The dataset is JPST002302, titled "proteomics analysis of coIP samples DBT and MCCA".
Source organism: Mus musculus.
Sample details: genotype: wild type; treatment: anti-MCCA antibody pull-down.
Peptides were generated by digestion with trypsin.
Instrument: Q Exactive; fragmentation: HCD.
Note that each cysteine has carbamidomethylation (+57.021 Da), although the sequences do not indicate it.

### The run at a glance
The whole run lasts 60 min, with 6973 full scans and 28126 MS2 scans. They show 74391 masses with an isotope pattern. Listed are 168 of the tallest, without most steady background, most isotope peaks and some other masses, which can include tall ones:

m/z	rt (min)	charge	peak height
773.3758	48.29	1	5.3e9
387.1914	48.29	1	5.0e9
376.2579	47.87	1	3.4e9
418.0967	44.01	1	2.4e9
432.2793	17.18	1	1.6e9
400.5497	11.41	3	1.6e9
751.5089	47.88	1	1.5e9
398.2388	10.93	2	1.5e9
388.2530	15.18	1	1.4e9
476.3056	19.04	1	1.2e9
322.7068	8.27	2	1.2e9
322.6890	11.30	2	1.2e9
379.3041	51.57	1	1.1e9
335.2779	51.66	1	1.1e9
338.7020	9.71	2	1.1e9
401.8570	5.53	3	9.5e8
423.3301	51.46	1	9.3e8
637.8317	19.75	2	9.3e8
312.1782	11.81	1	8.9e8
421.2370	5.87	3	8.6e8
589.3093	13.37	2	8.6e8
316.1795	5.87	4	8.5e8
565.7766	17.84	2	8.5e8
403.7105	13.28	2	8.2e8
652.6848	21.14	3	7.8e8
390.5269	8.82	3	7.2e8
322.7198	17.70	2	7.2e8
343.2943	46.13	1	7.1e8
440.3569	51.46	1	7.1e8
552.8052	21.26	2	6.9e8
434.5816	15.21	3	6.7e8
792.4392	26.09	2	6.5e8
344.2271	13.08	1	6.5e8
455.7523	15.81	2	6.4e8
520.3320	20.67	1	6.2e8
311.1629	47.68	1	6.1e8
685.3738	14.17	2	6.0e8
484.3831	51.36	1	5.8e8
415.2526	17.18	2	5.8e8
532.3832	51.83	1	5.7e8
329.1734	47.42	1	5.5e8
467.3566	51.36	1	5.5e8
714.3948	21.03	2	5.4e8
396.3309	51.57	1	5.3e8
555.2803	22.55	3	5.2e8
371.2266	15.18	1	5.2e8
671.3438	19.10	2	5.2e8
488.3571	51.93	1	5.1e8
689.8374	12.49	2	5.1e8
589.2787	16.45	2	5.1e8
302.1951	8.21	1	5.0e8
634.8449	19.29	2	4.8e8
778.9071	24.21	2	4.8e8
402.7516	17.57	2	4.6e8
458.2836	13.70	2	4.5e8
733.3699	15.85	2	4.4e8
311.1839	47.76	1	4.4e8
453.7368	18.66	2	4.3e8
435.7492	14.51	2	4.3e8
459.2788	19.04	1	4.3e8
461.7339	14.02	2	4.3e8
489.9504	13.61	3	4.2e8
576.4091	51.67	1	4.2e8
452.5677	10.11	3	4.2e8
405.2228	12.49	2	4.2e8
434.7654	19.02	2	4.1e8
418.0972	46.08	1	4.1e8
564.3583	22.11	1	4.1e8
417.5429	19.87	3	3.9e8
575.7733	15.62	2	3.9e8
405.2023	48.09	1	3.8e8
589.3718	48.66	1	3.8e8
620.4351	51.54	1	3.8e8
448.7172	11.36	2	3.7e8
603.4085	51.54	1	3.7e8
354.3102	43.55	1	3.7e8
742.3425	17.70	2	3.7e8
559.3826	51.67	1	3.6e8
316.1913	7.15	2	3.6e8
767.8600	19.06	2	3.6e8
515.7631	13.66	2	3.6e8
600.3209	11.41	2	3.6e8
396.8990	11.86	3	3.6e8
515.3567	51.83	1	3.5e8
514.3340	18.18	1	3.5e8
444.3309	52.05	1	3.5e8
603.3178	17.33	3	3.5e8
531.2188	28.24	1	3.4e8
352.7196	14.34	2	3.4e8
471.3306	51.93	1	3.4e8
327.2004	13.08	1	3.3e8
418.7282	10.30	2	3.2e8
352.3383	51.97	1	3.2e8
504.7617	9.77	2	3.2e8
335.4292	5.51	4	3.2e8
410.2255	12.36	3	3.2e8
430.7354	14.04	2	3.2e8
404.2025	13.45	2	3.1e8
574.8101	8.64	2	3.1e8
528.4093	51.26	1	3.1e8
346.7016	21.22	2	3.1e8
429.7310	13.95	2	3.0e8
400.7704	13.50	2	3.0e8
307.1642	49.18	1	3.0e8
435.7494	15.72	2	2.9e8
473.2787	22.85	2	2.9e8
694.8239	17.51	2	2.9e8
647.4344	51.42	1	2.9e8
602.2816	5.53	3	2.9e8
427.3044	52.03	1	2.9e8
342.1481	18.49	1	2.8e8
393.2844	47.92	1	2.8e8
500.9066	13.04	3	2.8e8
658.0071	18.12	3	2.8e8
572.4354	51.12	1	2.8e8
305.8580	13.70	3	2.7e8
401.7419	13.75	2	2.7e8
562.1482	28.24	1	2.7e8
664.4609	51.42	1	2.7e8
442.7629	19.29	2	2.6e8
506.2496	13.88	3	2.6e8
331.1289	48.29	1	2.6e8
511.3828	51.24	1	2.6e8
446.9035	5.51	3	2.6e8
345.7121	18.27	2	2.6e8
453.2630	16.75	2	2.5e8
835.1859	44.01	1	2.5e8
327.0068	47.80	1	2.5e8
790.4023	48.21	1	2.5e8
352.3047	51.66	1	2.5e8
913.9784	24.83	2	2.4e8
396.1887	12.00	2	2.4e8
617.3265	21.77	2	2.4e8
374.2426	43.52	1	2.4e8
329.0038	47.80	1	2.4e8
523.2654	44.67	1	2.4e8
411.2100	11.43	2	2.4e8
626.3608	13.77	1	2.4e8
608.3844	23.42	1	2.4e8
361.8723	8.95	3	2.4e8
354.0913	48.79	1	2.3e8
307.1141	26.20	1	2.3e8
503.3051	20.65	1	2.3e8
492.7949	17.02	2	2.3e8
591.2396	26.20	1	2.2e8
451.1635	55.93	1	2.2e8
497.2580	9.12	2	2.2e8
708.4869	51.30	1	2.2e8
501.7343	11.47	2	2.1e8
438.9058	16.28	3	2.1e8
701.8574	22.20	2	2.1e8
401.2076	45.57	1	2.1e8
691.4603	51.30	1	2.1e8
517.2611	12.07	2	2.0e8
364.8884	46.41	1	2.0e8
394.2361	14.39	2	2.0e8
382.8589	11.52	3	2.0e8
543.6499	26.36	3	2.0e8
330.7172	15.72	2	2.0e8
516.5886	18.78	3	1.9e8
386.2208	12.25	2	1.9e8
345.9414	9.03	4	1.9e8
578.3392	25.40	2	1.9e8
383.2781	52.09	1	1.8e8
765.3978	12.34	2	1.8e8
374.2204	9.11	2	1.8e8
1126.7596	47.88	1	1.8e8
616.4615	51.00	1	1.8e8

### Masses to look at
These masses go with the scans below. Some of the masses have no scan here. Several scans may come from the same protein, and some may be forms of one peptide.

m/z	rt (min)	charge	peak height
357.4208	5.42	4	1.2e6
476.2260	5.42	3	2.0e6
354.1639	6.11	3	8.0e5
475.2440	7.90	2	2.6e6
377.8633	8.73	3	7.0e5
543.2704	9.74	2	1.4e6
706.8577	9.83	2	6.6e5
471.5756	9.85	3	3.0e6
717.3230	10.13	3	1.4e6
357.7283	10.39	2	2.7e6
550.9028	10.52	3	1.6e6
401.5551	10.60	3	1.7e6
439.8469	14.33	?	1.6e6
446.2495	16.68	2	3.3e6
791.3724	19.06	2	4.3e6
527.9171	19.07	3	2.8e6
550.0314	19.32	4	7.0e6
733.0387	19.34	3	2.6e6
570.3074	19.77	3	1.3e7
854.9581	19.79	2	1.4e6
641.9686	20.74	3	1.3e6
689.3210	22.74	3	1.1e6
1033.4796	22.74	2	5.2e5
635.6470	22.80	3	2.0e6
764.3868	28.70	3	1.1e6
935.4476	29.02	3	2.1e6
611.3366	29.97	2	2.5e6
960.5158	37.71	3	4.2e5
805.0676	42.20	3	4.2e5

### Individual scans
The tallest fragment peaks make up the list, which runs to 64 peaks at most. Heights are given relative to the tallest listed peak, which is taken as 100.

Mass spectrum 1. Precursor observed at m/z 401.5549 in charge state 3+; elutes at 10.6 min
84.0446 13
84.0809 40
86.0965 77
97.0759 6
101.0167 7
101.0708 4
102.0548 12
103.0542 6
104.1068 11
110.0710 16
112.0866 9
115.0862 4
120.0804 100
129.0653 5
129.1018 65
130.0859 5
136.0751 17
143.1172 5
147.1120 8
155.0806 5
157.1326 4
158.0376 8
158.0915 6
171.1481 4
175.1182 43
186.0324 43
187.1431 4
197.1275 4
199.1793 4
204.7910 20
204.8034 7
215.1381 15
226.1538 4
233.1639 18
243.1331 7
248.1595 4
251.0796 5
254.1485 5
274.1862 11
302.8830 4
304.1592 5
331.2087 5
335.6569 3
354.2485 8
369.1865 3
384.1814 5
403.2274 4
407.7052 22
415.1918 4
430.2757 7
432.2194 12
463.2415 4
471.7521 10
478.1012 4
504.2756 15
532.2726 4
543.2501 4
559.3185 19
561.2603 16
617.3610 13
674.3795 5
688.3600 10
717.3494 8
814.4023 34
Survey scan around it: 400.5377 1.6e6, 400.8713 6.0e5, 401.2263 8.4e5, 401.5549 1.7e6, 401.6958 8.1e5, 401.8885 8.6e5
Proposed peptides:
1) FIKPGVEQER - 99%
Fragment assignments: 175.1182 y1; 304.1592 y2; 432.2194 y3; 561.2603 y4; 717.3494 y6; 814.4023 y7; 407.7052 y7 2+; 471.7521 y8 2+; 158.0915 y1-NH3; 415.1918 y3-NH3; 543.2501 y4-H2O; 463.2415 y8-NH3 2+; 233.1639 a2; 155.0806 int(PG); 226.1538 int(KP); 254.1485 int(PGV); 84.0446 E-H2O immonium; 84.0809 K-NH3 immonium; 86.0965 L/I immonium; 101.0708 Q immonium; 102.0548 E immonium; 112.0866 R-NH3 immonium; 120.0804 F immonium

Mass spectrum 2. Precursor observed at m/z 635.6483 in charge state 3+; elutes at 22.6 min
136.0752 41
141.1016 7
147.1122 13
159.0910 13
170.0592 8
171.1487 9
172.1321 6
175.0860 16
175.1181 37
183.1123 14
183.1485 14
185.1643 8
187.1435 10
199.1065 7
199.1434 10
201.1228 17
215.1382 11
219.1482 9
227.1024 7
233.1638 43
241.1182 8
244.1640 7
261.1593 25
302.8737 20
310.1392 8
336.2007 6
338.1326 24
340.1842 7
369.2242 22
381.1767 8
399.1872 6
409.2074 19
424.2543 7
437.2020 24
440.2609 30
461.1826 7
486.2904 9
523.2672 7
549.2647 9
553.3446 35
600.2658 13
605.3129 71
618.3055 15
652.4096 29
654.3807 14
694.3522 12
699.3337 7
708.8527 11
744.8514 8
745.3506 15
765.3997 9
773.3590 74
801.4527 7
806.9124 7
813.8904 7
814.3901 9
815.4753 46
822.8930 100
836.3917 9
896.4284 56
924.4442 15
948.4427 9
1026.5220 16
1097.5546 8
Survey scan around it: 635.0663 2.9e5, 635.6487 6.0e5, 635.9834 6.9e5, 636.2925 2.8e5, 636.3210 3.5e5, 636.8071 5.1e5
Proposed peptides:
1) IFVGGIKEDTEEYNLR with a sodium ion in place of a proton (+21.982 Da) (unlocalised) - 40%
Fragment assignments: 175.1181 y1; 694.3522 y5; 924.4442 y7; 744.8514 y12 2+; 773.3590 y13 2+; 822.8930 y14 2+; 896.4284 y15 2+; 261.1593 b2; 813.8904 y14-H2O 2+; 814.3901 y14-NH3 2+; 233.1638 a2; 136.0752 Y immonium

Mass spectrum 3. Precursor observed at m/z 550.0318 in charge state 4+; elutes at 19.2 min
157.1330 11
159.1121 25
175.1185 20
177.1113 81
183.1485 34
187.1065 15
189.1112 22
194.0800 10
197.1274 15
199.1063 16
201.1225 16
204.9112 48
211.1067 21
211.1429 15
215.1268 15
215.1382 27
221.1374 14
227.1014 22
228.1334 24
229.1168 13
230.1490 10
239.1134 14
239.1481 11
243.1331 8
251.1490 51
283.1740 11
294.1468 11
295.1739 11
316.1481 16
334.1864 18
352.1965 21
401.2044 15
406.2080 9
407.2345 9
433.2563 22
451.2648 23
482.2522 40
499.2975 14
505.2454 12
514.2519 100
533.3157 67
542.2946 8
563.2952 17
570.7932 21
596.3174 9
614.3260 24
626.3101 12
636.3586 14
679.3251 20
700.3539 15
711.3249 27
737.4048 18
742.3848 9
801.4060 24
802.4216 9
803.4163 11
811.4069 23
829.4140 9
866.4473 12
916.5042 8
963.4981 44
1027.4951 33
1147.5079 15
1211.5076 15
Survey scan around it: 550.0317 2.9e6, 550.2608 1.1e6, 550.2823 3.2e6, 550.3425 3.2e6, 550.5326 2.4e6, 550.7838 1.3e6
Proposed peptides:
1) LHTVYQSVELPETHQM(+15.99)LR - 99%
Fragment assignments: 175.1185 y1; 563.2952 y4; 700.3539 y5; 801.4060 y6; 401.2044 y6 2+; 1027.4951 y8; 514.2519 y8 2+; 570.7932 y9 2+; 251.1490 b2; 352.1965 b3; 451.2648 b4; 614.3260 b5; 742.3848 b6; 829.4140 b7; 499.2975 y4-CH4SO; 636.3586 y5-CH4SO; 737.4048 y6-CH4SO; 866.4473 y7-CH4SO; 963.4981 y8-CH4SO; 482.2522 y8-CH4SO 2+; 505.2454 y8-H2O 2+; 626.3101 y10-H2O 2+; 334.1864 b3-H2O; 433.2563 b4-H2O; 596.3174 b5-H2O; 811.4069 b7-H2O; 406.2080 b7-H2O 2+; 316.1481 int(SVE)

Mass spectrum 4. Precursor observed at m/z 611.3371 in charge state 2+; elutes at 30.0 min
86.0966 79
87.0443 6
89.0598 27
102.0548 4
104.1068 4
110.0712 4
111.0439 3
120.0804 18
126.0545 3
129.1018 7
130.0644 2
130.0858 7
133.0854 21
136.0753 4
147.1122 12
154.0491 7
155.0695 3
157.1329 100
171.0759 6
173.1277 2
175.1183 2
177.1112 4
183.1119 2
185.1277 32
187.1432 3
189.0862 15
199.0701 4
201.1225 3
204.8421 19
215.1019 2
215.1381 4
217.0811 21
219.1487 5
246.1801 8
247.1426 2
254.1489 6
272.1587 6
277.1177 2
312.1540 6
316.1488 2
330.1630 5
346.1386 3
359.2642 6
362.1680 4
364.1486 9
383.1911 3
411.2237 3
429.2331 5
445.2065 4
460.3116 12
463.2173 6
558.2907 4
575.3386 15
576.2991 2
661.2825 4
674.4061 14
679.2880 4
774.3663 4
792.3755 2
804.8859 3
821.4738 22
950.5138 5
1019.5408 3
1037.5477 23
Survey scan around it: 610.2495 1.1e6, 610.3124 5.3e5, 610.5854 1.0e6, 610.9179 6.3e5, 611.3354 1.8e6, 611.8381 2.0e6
Proposed peptides:
1) ALSEFVDTLVK - 99%
Fragment assignments: 147.1122 y1; 246.1801 y2; 359.2642 y3; 460.3116 y4; 575.3386 y5; 674.4061 y6; 821.4738 y7; 950.5138 y8; 1037.5477 y9; 185.1277 b2; 272.1587 b3; 129.1018 y1-H2O; 130.0858 y1-NH3; 1019.5408 y9-H2O; 254.1489 b3-H2O; 383.1911 b4-H2O; 157.1329 a2; 173.1277 int(LS-CO); 183.1119 int(LS-H2O); 187.1432 int(TL-CO); 189.0862 int(SE-CO); 199.0701 int(SE-H2O); 201.1225 int(LS); 215.1019 int(VD); 215.1381 int(TL); 217.0811 int(SE); 219.1487 int(FV-CO); 247.1426 int(FV); 277.1177 int(EF); 312.1540 int(LSE-H2O); 316.1488 int(VDT); 330.1630 int(LSE); 346.1386 int(SEF-H2O); 362.1680 int(FVD); 364.1486 int(SEF); 429.2331 int(VDTL); 463.2173 int(SEFV); 86.0966 L/I immonium; 102.0548 E immonium; 120.0804 F immonium

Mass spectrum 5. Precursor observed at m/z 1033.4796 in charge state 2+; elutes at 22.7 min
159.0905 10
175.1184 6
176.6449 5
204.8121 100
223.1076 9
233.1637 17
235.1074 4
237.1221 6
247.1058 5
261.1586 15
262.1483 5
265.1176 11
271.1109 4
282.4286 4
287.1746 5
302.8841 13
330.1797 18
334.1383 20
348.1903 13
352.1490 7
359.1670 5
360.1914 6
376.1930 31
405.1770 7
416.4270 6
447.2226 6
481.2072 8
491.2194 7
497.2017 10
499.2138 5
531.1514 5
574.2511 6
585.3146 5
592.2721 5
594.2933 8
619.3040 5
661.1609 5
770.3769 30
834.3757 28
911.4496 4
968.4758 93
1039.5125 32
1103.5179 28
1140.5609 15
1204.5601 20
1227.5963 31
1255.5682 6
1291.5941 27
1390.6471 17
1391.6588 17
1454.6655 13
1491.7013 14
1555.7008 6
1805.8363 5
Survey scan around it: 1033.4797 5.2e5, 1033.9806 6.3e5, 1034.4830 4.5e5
Proposed peptides:
1) LFSYTYSTAPTPVM(+15.99)DNSR - 99%
Fragment assignments: 175.1184 y1; 262.1483 y2; 376.1930 y3; 491.2194 y4; 834.3757 y7; 1103.5179 y10; 1204.5601 y11; 1291.5941 y12; 1454.6655 y13; 1555.7008 y14; 261.1586 b2; 348.1903 b3; 359.1670 y3-NH3; 770.3769 y7-CH4SO; 968.4758 y9-CH4SO; 1039.5125 y10-CH4SO; 1140.5609 y11-CH4SO; 1227.5963 y12-CH4SO; 1491.7013 y14-CH4SO; 330.1797 b3-H2O; 594.2933 b5-H2O; 233.1637 a2; 334.1383 int(SYT-H2O); 352.1490 int(SYT); 499.2138 int(FSYT)

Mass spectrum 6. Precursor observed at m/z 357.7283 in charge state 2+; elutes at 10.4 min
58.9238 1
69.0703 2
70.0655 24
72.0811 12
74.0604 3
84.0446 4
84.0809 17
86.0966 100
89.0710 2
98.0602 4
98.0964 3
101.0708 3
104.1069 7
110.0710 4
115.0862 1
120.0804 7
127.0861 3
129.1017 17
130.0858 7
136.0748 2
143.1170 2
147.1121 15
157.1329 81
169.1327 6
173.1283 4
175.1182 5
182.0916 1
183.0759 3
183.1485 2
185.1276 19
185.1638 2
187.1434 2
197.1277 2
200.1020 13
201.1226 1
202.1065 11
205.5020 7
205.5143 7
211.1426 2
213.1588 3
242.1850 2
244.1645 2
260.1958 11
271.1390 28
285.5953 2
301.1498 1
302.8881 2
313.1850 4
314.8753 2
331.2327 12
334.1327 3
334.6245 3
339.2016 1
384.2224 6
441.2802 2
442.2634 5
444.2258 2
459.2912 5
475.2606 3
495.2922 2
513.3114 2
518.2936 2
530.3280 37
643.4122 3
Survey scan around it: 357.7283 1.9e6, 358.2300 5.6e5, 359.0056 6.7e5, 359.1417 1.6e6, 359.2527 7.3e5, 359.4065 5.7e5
Proposed peptides:
1) ALAQALK - 98%
Fragment assignments: 147.1121 y1; 260.1958 y2; 331.2327 y3; 459.2912 y4; 530.3280 y5; 643.4122 y6; 185.1276 b2; 384.2224 b4; 129.1017 y1-H2O; 130.0858 y1-NH3; 242.1850 y2-H2O; 441.2802 y4-H2O; 442.2634 y4-NH3; 157.1329 a2; 200.1020 int(AQ); 271.1390 int(AQA); 313.1850 int(LAQ); 84.0446 Q-NH3 immonium; 84.0809 K-NH3 immonium; 86.0966 L/I immonium; 101.0708 Q immonium

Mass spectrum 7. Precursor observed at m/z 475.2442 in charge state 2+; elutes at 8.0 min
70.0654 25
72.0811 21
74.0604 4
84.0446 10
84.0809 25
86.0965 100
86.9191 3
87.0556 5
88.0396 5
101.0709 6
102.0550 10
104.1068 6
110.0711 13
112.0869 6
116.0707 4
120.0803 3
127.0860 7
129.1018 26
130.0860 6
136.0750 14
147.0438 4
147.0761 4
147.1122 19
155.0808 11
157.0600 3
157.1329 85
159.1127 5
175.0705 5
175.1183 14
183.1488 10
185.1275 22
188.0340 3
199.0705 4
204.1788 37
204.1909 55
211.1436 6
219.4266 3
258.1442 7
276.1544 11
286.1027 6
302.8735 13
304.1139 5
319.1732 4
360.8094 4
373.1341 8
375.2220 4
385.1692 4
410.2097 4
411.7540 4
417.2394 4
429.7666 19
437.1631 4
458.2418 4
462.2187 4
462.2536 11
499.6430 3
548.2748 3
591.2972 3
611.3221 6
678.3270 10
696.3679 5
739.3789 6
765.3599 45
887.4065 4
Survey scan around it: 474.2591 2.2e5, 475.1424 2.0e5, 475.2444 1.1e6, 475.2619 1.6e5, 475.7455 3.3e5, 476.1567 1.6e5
Proposed peptides:
1) ALSSESVEK - 99%
Fragment assignments: 147.1122 y1; 276.1544 y2; 375.2220 y3; 462.2536 y4; 591.2972 y5; 678.3270 y6; 765.3599 y7; 185.1275 b2; 129.1018 y1-H2O; 130.0860 y1-NH3; 258.1442 y2-H2O; 157.1329 a2; 147.0761 int(SS-CO); 157.0600 int(SS-H2O); 175.0705 int(SS); 286.1027 int(SSE-H2O); 304.1139 int(SSE); 72.0811 V immonium; 84.0446 E-H2O immonium; 84.0809 K-NH3 immonium; 86.0965 L/I immonium; 102.0550 E immonium

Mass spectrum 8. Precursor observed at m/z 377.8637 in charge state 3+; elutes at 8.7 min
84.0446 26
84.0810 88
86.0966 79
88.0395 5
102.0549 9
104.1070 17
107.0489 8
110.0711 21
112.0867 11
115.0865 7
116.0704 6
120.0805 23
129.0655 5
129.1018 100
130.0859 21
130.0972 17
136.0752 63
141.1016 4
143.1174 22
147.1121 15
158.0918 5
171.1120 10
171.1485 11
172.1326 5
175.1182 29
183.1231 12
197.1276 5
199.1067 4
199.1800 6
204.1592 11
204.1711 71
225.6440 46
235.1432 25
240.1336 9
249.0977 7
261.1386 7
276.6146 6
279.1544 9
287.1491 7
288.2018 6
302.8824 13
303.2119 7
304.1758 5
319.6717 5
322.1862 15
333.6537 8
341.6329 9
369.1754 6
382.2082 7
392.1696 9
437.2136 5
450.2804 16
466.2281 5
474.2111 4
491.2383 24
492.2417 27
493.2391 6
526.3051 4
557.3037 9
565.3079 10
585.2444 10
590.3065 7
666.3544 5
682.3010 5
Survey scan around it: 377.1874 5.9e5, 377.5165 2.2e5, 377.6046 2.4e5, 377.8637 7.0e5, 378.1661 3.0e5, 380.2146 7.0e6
Proposed peptides:
1) (-17.03)-QEKPTDFRK - 99%
Fragment assignments: 147.1121 y1; 303.2119 y2; 450.2804 y3; 225.6440 y3 2+; 565.3079 y4; 666.3544 y5; 382.2082 y6 2+; 369.1754 b3; 466.2281 b4; 682.3010 b6; 493.2391 b8 2+; 129.1018 y1-H2O; 130.0859 y1-NH3; 84.0446 a1; 84.0810 K-NH3 immonium; 88.0395 D immonium; 102.0549 E immonium; 112.0867 R-NH3 immonium; 120.0805 F immonium

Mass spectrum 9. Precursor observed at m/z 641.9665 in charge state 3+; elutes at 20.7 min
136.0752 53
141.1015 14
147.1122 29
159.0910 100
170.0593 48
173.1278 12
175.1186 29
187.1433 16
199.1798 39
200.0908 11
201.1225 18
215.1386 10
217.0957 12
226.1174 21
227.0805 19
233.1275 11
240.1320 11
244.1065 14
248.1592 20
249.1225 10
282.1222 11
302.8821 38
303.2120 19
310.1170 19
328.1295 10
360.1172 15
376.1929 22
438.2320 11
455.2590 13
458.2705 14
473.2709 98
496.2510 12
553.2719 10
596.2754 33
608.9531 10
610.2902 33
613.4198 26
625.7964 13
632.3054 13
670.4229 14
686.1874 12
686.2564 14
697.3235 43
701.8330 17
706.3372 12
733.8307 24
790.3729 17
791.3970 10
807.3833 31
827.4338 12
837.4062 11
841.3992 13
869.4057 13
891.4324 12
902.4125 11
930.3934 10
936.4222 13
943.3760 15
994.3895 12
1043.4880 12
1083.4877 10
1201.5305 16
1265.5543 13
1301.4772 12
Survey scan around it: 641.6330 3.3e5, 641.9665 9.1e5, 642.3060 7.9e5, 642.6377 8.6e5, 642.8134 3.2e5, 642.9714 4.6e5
Proposed peptides: not identified

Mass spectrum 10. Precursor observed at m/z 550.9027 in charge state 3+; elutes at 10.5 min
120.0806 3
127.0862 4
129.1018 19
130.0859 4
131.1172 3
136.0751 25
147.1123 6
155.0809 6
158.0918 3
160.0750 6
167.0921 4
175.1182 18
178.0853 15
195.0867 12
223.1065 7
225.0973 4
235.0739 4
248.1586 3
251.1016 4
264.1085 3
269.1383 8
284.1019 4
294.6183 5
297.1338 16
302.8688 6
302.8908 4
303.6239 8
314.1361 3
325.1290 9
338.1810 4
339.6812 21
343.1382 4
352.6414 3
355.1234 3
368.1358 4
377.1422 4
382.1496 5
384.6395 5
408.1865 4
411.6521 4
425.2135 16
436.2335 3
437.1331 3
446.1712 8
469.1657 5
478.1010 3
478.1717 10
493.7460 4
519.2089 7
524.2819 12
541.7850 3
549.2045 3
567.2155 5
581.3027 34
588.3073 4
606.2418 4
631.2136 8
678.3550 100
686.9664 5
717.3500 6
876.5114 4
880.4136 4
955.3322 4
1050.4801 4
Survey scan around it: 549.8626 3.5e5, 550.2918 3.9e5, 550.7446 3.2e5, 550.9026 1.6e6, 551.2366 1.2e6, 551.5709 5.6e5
Proposed peptides:
1) (+42.01)-YHGHSM(+15.99)SDPGVSYR - 85%
Fragment assignments: 175.1182 y1; 338.1810 y2; 425.2135 y3; 524.2819 y4; 581.3027 y5; 678.3550 y6; 339.6812 y6 2+; 880.4136 y8; 343.1382 b2; 158.0918 y1-NH3; 408.1865 y3-NH3; 1050.4801 y10-CH4SO; 325.1290 b2-H2O; 382.1496 b3-H2O; 519.2089 b4-H2O; 606.2418 b5-H2O; 303.6239 b5-H2O 2+; 377.1422 b6-H2O 2+; 955.3322 b8-H2O; 478.1717 b8-H2O 2+; 178.0853 a1; 127.0862 int(PG-CO); 155.0809 int(PG); 167.0921 int(HG-CO); 195.0867 int(HG); 223.1065 int(SY-CO); 225.0973 int(HS); 235.0739 int(SM(+15.99)); 251.1016 int(SY); 437.1331 int(SM(+15.99)SD); 136.0751 Y immonium

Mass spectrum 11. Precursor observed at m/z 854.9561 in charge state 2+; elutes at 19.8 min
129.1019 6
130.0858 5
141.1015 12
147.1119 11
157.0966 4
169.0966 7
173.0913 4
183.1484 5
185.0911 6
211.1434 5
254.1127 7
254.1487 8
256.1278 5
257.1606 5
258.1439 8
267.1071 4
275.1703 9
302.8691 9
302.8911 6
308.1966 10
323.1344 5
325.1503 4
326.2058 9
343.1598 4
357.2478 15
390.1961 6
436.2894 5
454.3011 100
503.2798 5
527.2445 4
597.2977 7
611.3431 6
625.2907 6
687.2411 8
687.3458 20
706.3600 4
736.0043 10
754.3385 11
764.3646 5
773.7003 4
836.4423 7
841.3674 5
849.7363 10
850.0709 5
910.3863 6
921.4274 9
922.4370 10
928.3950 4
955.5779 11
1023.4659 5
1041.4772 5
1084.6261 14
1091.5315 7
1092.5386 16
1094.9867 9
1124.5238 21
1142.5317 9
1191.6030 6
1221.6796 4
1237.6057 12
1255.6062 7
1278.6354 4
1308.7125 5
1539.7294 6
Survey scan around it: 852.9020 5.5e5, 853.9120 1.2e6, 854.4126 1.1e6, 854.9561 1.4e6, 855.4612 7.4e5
Proposed peptides:
1) ATVESHESSLTLPPIK - 99%
Fragment assignments: 147.1119 y1; 357.2478 y3; 454.3011 y4; 955.5779 y9; 1084.6261 y10; 1221.6796 y11; 611.3431 y11 2+; 1308.7125 y12; 173.0913 b2; 625.2907 b6; 754.3385 b7; 841.3674 b8; 928.3950 b9; 1041.4772 b10; 1142.5317 b11; 1255.6062 b12; 129.1019 y1-H2O; 130.0858 y1-NH3; 436.2894 y4-H2O; 254.1487 b3-H2O; 910.3863 b9-H2O; 1023.4659 b10-H2O; 1124.5238 b11-H2O; 1237.6057 b12-H2O; 597.2977 a6; 183.1484 int(LP-CO); 211.1434 int(LP); 267.1071 int(HE); 308.1966 int(LPP)

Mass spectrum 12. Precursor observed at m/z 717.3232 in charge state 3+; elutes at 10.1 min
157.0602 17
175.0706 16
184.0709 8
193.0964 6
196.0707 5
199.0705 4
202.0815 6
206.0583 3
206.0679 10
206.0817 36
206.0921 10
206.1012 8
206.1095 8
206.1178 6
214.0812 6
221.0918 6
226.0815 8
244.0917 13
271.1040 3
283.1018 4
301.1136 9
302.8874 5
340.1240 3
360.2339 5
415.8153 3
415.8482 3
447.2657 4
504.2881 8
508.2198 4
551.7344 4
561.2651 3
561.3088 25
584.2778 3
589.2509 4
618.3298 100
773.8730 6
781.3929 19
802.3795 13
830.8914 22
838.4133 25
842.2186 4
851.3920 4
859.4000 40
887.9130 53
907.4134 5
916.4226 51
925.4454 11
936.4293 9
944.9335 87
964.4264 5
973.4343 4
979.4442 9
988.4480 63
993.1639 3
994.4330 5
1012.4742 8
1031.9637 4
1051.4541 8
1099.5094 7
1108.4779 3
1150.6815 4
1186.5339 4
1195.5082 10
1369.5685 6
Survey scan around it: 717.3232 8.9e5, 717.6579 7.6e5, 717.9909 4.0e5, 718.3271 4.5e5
Proposed peptides:
1) GGGSGNFM(+15.99)GRGGNFGGGGGNFGGR picked at isotope +3 - 65%
Fragment assignments: 859.4000 y18 2+; 916.4226 y19 2+; 944.9335 y20 2+; 988.4480 y21 2+; 994.4330 b11; 1051.4541 b12; 979.4442 y21-H2O 2+

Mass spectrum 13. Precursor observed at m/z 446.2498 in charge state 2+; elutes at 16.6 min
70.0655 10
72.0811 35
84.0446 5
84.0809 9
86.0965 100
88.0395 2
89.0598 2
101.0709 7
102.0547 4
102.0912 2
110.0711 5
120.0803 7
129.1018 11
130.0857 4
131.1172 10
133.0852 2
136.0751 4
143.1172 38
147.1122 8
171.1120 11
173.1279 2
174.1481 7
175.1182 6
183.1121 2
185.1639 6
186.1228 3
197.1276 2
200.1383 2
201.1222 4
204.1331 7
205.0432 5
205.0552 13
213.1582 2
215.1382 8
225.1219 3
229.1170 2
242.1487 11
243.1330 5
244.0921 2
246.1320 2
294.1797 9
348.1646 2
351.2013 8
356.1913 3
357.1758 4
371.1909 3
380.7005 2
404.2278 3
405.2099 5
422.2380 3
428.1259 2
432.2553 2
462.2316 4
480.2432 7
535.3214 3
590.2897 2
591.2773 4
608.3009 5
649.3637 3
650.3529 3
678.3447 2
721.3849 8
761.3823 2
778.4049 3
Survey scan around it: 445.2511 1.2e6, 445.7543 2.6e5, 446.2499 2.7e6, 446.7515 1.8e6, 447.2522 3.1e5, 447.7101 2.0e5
Proposed peptides:
1) LQ(+0.98)NIQFK - 55%
2) LQN(+0.98)IQFK - 40%
The site of the modification is ambiguous.
Fragment assignments, assuming the first: 147.1122 y1; 294.1797 y2; 422.2380 y3; 535.3214 y4; 649.3637 y5; 778.4049 y6; 243.1330 b2; 357.1758 b3; 129.1018 y1-H2O; 130.0857 y1-NH3; 404.2278 y3-H2O; 405.2099 y3-NH3; 761.3823 y6-NH3; 225.1219 b2-H2O; 215.1382 a2; 356.1913 int(NIQ); 84.0446 Q-NH3 immonium; 84.0809 K-NH3 immonium; 86.0965 L/I immonium; 101.0709 Q immonium; 120.0803 F immonium

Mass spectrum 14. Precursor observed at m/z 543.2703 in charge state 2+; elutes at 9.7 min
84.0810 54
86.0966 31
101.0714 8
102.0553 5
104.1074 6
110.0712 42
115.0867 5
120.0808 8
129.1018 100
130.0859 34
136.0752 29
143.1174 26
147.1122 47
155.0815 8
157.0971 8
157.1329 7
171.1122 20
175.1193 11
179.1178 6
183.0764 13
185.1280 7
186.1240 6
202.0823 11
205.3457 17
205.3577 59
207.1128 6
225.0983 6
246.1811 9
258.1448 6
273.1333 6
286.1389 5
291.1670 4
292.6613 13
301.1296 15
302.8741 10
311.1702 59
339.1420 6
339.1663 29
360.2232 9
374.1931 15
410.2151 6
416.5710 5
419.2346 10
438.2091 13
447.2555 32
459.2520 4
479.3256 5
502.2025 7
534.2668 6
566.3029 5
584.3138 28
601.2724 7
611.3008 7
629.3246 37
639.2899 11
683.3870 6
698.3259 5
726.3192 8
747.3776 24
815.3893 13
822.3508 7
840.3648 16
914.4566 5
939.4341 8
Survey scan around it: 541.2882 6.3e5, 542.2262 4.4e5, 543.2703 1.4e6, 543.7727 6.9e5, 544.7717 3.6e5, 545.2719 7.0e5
Proposed peptides:
1) (-17.03)-QAGVYHSNVK - 99%
Fragment assignments: 147.1122 y1; 246.1811 y2; 360.2232 y3; 447.2555 y4; 584.3138 y5; 292.6613 y5 2+; 747.3776 y6; 374.1931 y6 2+; 183.0764 b2; 339.1663 b4; 639.2899 b6; 726.3192 b7; 840.3648 b8; 939.4341 b9; 129.1018 y1-H2O; 130.0859 y1-NH3; 566.3029 y5-H2O; 822.3508 b8-H2O; 155.0815 a2; 311.1702 a4; 698.3259 a7; 534.2668 parent-H2O 2+; 339.1420 int(HSN); 438.2091 int(HSNV); 502.2025 int(YHSN); 84.0810 K-NH3 immonium; 101.0714 Q immonium; 110.0712 H immonium; 136.0752 Y immonium

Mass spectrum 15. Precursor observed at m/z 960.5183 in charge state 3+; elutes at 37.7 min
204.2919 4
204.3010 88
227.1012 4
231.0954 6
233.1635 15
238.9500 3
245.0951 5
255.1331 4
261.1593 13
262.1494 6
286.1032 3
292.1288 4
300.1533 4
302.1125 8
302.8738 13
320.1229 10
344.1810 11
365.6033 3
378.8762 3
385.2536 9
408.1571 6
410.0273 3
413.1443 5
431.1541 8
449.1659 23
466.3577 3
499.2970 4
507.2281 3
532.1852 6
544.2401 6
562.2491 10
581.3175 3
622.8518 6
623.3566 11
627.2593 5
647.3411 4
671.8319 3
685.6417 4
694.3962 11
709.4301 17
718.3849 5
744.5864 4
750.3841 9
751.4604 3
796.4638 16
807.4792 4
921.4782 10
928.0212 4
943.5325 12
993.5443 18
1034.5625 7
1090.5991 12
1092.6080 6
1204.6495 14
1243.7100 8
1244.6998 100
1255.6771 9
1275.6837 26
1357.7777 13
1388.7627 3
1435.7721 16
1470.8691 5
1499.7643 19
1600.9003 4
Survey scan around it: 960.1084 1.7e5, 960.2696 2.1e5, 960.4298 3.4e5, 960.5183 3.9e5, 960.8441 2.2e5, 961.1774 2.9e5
Proposed peptides:
1) FLIGAYSGLTSGLVPM(+15.99)YVGEIAPTHLR picked at isotope +1 - 85%
Fragment assignments: 623.3566 y5; 694.3962 y6; 807.4792 y7; 993.5443 y9; 1092.6080 y10; 1255.6771 y11; 1499.7643 y13; 750.3841 y13 2+; 261.1593 b2; 1435.7721 y13-CH4SO; 718.3849 y13-CH4SO 2+; 233.1635 a2

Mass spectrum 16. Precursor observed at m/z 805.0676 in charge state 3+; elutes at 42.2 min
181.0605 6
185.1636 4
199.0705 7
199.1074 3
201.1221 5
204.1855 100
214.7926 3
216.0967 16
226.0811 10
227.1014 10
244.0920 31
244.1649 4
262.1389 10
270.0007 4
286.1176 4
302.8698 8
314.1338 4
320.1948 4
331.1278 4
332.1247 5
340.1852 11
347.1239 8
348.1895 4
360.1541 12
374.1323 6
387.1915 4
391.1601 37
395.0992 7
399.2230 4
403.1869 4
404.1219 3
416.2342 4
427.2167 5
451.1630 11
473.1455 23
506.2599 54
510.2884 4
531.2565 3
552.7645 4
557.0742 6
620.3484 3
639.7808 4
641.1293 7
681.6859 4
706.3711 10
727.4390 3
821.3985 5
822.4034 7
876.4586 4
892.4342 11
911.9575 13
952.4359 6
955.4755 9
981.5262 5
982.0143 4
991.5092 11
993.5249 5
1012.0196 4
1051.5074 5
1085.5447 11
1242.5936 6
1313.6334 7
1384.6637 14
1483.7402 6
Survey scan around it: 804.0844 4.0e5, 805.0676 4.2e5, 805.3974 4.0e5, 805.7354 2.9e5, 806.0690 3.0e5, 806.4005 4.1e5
Proposed peptides: no reliable match

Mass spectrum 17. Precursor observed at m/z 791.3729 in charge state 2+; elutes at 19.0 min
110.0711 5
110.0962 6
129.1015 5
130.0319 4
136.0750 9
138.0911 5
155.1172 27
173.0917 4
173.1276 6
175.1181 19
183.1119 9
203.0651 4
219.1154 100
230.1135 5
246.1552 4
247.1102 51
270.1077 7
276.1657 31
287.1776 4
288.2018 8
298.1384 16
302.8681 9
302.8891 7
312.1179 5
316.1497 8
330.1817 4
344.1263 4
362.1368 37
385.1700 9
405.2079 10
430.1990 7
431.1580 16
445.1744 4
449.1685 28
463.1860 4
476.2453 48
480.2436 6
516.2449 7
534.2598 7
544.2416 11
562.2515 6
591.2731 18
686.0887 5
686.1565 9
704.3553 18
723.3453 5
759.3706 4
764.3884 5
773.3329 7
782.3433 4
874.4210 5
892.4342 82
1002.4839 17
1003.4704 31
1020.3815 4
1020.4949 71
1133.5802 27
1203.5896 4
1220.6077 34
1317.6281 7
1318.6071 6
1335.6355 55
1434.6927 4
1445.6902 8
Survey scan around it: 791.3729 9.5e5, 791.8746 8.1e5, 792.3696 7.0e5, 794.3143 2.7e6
Proposed peptides:
1) M(+15.99)VDSLQTSLDAETR - 99%
Fragment assignments: 175.1181 y1; 276.1657 y2; 405.2079 y3; 476.2453 y4; 591.2731 y5; 704.3553 y6; 892.4342 y8; 1020.4949 y9; 1133.5802 y10; 1220.6077 y11; 1335.6355 y12; 1434.6927 y13; 247.1102 b2; 362.1368 b3; 449.1685 b4; 562.2515 b5; 874.4210 y8-H2O; 1002.4839 y9-H2O; 1003.4704 y9-NH3; 1203.5896 y11-NH3; 1317.6281 y12-H2O; 1318.6071 y12-NH3; 183.1119 b2-CH4SO; 298.1384 b3-CH4SO; 344.1263 b3-H2O; 385.1700 b4-CH4SO; 431.1580 b4-H2O; 544.2416 b5-H2O; 219.1154 a2; 534.2598 a5; 759.3706 parent-CH4SO 2+; 203.0651 int(DS); 230.1135 int(QT); 316.1497 int(DSL)

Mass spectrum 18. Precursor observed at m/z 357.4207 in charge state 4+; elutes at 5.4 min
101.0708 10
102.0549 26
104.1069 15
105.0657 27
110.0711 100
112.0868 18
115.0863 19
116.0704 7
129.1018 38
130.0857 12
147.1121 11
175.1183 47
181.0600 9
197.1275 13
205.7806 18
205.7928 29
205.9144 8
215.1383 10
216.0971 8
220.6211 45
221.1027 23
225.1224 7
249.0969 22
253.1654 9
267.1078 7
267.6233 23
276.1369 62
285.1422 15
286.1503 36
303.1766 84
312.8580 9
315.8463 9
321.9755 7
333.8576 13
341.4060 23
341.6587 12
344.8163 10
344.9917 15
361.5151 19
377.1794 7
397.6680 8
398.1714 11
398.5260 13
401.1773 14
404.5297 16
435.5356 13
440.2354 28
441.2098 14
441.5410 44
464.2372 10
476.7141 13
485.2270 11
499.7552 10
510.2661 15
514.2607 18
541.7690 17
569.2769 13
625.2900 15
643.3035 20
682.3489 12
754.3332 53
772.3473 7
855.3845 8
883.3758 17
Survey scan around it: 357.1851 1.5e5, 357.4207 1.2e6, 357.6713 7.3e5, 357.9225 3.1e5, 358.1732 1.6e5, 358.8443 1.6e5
Proposed peptides:
1) SQELREDEHQR - 99%
Fragment assignments: 175.1183 y1; 303.1766 y2; 440.2354 y3; 220.6211 y3 2+; 569.2769 y4; 285.1422 y4 2+; 485.2270 y7 2+; 541.7690 y8 2+; 361.5151 y8 3+; 404.5297 y9 3+; 216.0971 b2; 286.1503 y2-NH3; 276.1369 y4-H2O 2+; 398.1714 y6-H2O 2+; 476.7141 y7-NH3 2+; 249.0969 int(EH-H2O); 267.1078 int(EH); 401.1773 int(RED); 514.2607 int(LRED); 101.0708 Q immonium; 102.0549 E immonium; 110.0711 H immonium; 112.0868 R-NH3 immonium

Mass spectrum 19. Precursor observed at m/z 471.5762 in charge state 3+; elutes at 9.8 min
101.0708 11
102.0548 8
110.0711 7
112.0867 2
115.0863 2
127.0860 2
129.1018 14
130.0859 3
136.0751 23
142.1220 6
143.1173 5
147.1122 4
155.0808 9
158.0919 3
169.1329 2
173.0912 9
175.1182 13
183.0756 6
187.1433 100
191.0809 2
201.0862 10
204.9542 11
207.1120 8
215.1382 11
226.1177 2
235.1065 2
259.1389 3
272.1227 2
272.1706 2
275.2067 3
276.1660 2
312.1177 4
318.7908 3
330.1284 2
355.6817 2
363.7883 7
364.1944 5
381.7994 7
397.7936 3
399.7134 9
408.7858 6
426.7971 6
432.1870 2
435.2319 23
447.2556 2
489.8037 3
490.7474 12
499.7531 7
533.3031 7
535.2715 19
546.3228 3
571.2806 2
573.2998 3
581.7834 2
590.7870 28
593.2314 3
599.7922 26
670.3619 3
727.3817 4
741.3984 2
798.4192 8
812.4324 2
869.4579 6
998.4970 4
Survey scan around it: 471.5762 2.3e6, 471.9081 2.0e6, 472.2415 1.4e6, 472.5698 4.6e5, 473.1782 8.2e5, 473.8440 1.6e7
Proposed peptides:
1) TLQSNGIIM(+15.99)YTR - 90%
Fragment assignments: 175.1182 y1; 276.1660 y2; 812.4324 y6; 869.4579 y7; 435.2319 y7 2+; 599.7922 y10 2+; 215.1382 b2; 158.0919 y1-NH3; 259.1389 y2-NH3; 590.7870 y10-H2O 2+; 187.1433 a2; 101.0708 Q immonium; 112.0867 R-NH3 immonium; 136.0751 Y immonium

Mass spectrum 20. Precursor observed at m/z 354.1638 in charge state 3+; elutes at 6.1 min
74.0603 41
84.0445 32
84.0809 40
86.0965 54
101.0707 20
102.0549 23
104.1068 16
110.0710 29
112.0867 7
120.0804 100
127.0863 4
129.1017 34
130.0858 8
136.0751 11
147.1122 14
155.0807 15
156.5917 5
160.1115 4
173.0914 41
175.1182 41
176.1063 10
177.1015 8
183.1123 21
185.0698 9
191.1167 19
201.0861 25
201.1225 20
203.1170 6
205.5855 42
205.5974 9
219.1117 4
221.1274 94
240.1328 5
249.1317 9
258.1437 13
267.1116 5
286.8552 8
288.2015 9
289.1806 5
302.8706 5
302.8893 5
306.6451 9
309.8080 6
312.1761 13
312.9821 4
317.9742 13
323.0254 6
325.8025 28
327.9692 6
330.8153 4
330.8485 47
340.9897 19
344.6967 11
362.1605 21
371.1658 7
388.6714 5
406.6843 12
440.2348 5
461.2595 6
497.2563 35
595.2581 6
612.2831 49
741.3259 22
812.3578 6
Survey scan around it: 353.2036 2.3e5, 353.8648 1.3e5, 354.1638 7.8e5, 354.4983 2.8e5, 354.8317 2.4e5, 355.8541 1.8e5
Proposed peptides:
1) TFAEDGQHR - 99%
Fragment assignments: 175.1182 y1; 312.1761 y2; 156.5917 y2 2+; 440.2348 y3; 497.2563 y4; 249.1317 y4 2+; 612.2831 y5; 306.6451 y5 2+; 741.3259 y6; 371.1658 y6 2+; 812.3578 y7; 406.6843 y7 2+; 595.2581 y5-NH3; 362.1605 y6-H2O 2+; 74.0603 a1; 221.1274 a2; 173.0914 int(AE-CO); 191.1167 int(FA-CO); 201.0861 int(AE); 219.1117 int(FA); 84.0445 E-H2O immonium; 101.0707 Q immonium; 102.0549 E immonium; 110.0710 H immonium; 112.0867 R-NH3 immonium; 120.0804 F immonium

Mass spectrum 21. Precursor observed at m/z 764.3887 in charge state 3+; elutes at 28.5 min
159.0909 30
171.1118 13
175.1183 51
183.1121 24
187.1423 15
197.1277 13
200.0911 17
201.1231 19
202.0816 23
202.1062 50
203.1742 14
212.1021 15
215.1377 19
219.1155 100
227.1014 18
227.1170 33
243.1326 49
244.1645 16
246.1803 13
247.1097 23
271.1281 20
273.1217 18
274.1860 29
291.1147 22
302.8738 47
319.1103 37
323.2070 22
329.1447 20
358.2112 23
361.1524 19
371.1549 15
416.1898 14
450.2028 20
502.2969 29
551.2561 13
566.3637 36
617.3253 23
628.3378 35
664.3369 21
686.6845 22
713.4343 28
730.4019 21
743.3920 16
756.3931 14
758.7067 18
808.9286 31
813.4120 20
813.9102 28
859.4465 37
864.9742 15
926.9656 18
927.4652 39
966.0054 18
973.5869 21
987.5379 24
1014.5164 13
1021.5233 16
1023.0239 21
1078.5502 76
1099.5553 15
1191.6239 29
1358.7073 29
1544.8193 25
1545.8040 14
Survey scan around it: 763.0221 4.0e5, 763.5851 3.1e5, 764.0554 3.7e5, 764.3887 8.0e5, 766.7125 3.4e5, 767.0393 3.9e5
Proposed peptides:
1) M(+15.99)VNSN(+0.98)LASVEELKEIDVEVR - 70%
2) M(+15.99)VNSNLASVEELKEIDVEVR picked at isotope +1 - 25%
Deamidation and a 13C precursor both add about 1 Da.
Fragment assignments, assuming the first: 175.1183 y1; 274.1860 y2; 502.2969 y4; 617.3253 y5; 730.4019 y6; 859.4465 y7; 987.5379 y8; 1358.7073 y11; 1544.8193 y13; 864.9742 y15 2+; 966.0054 y17 2+; 1023.0239 y18 2+; 247.1097 b2; 361.1524 b3; 1014.5164 y18-NH3 2+; 183.1121 b2-CH4SO; 219.1155 a2; 758.7067 parent-NH3 3+

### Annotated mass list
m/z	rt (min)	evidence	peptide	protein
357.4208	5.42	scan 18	SQELREDEHQR	Afg1l
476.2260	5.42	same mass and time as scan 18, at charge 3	SQELREDEHQR	Afg1l
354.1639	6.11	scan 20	TFAEDGQHR	Tefm
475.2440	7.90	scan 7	ALSSESVEK	Pdk4
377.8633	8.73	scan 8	(-17.03)-QEKPTDFRK	Mrps31
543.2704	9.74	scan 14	(-17.03)-QAGVYHSNVK	Nt5c3a (or a close relative)
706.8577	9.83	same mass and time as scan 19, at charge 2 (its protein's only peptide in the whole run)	TLQSNGIIM(+15.99)YTR	Fat3 (rests on one peptide)
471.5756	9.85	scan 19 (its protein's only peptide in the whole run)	TLQSNGIIM(+15.99)YTR	Fat3 (rests on one peptide)
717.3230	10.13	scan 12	GGGSGNFM(+15.99)GRGGNFGGGGGNFGGR picked at isotope +3 (uncertain)	a variant or close relative of Hnrnpa3, if the peptide is right
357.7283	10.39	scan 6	ALAQALK	Ctbp1 (or a close relative)
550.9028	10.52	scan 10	(+42.01)-YHGHSM(+15.99)SDPGVSYR	Pdha1
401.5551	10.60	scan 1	FIKPGVEQER	Tefm
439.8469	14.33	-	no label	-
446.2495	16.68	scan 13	LQ(+0.98)NIQFK (site uncertain)	Acads
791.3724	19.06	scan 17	M(+15.99)VDSLQTSLDAETR	Myh6 (or a close relative)
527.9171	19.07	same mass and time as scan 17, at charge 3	M(+15.99)VDSLQTSLDAETR	Myh6 (or a close relative)
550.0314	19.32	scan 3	LHTVYQSVELPETHQM(+15.99)LR	Acads
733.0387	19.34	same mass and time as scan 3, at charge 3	LHTVYQSVELPETHQM(+15.99)LR	Acads
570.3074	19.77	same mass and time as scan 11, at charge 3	ATVESHESSLTLPPIK	Pdk2
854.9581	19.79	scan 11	ATVESHESSLTLPPIK	Pdk2
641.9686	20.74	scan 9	no label	-
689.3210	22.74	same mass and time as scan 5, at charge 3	LFSYTYSTAPTPVM(+15.99)DNSR	Pdk4
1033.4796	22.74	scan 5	LFSYTYSTAPTPVM(+15.99)DNSR	Pdk4
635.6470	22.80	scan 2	IFVGGIKEDTEEYNLR, carrying a sodium ion in place of a proton (+21.982 Da) at an undetermined site (only a guess)	Hnrnpa3, if the peptide is right
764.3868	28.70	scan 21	M(+15.99)VNSN(+0.98)LASVEELKEIDVEVR (uncertain)	Pdha1
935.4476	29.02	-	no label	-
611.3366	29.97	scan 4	ALSEFVDTLVK	Pdk4
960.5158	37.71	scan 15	FLIGAYSGLTSGLVPM(+15.99)YVGEIAPTHLR picked at isotope +1	Slc2a4
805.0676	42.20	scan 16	no label	-

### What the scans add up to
- Scans 1 and 20: 2 peptides of Transcription elongation factor, mitochondrial (Tefm, Q5SSK3). These scans cover residues 156-165 and 266-274 of its 364 residues.
- Scans 3 and 13: 2 peptides of Short-chain specific acyl-CoA dehydrogenase, mitochondrial (Acads, Q07417). These scans cover residues 25-42 and 307-313 of its 412 residues.
- Scans 4, 5 and 7: 3 peptides of [Pyruvate dehydrogenase (acetyl-transferring)] kinase isozyme 4, mitochondrial (Pdk4, O70571). These scans cover residues 112-122, 306-323 and 366-374 of its 412 residues.
- Scans 10 and 21: 2 peptides of Pyruvate dehydrogenase E1 component subunit alpha, somatic form, mitochondrial (Pdha1, P35486). These scans cover residues 289-302 and 324-343 of its 390 residues.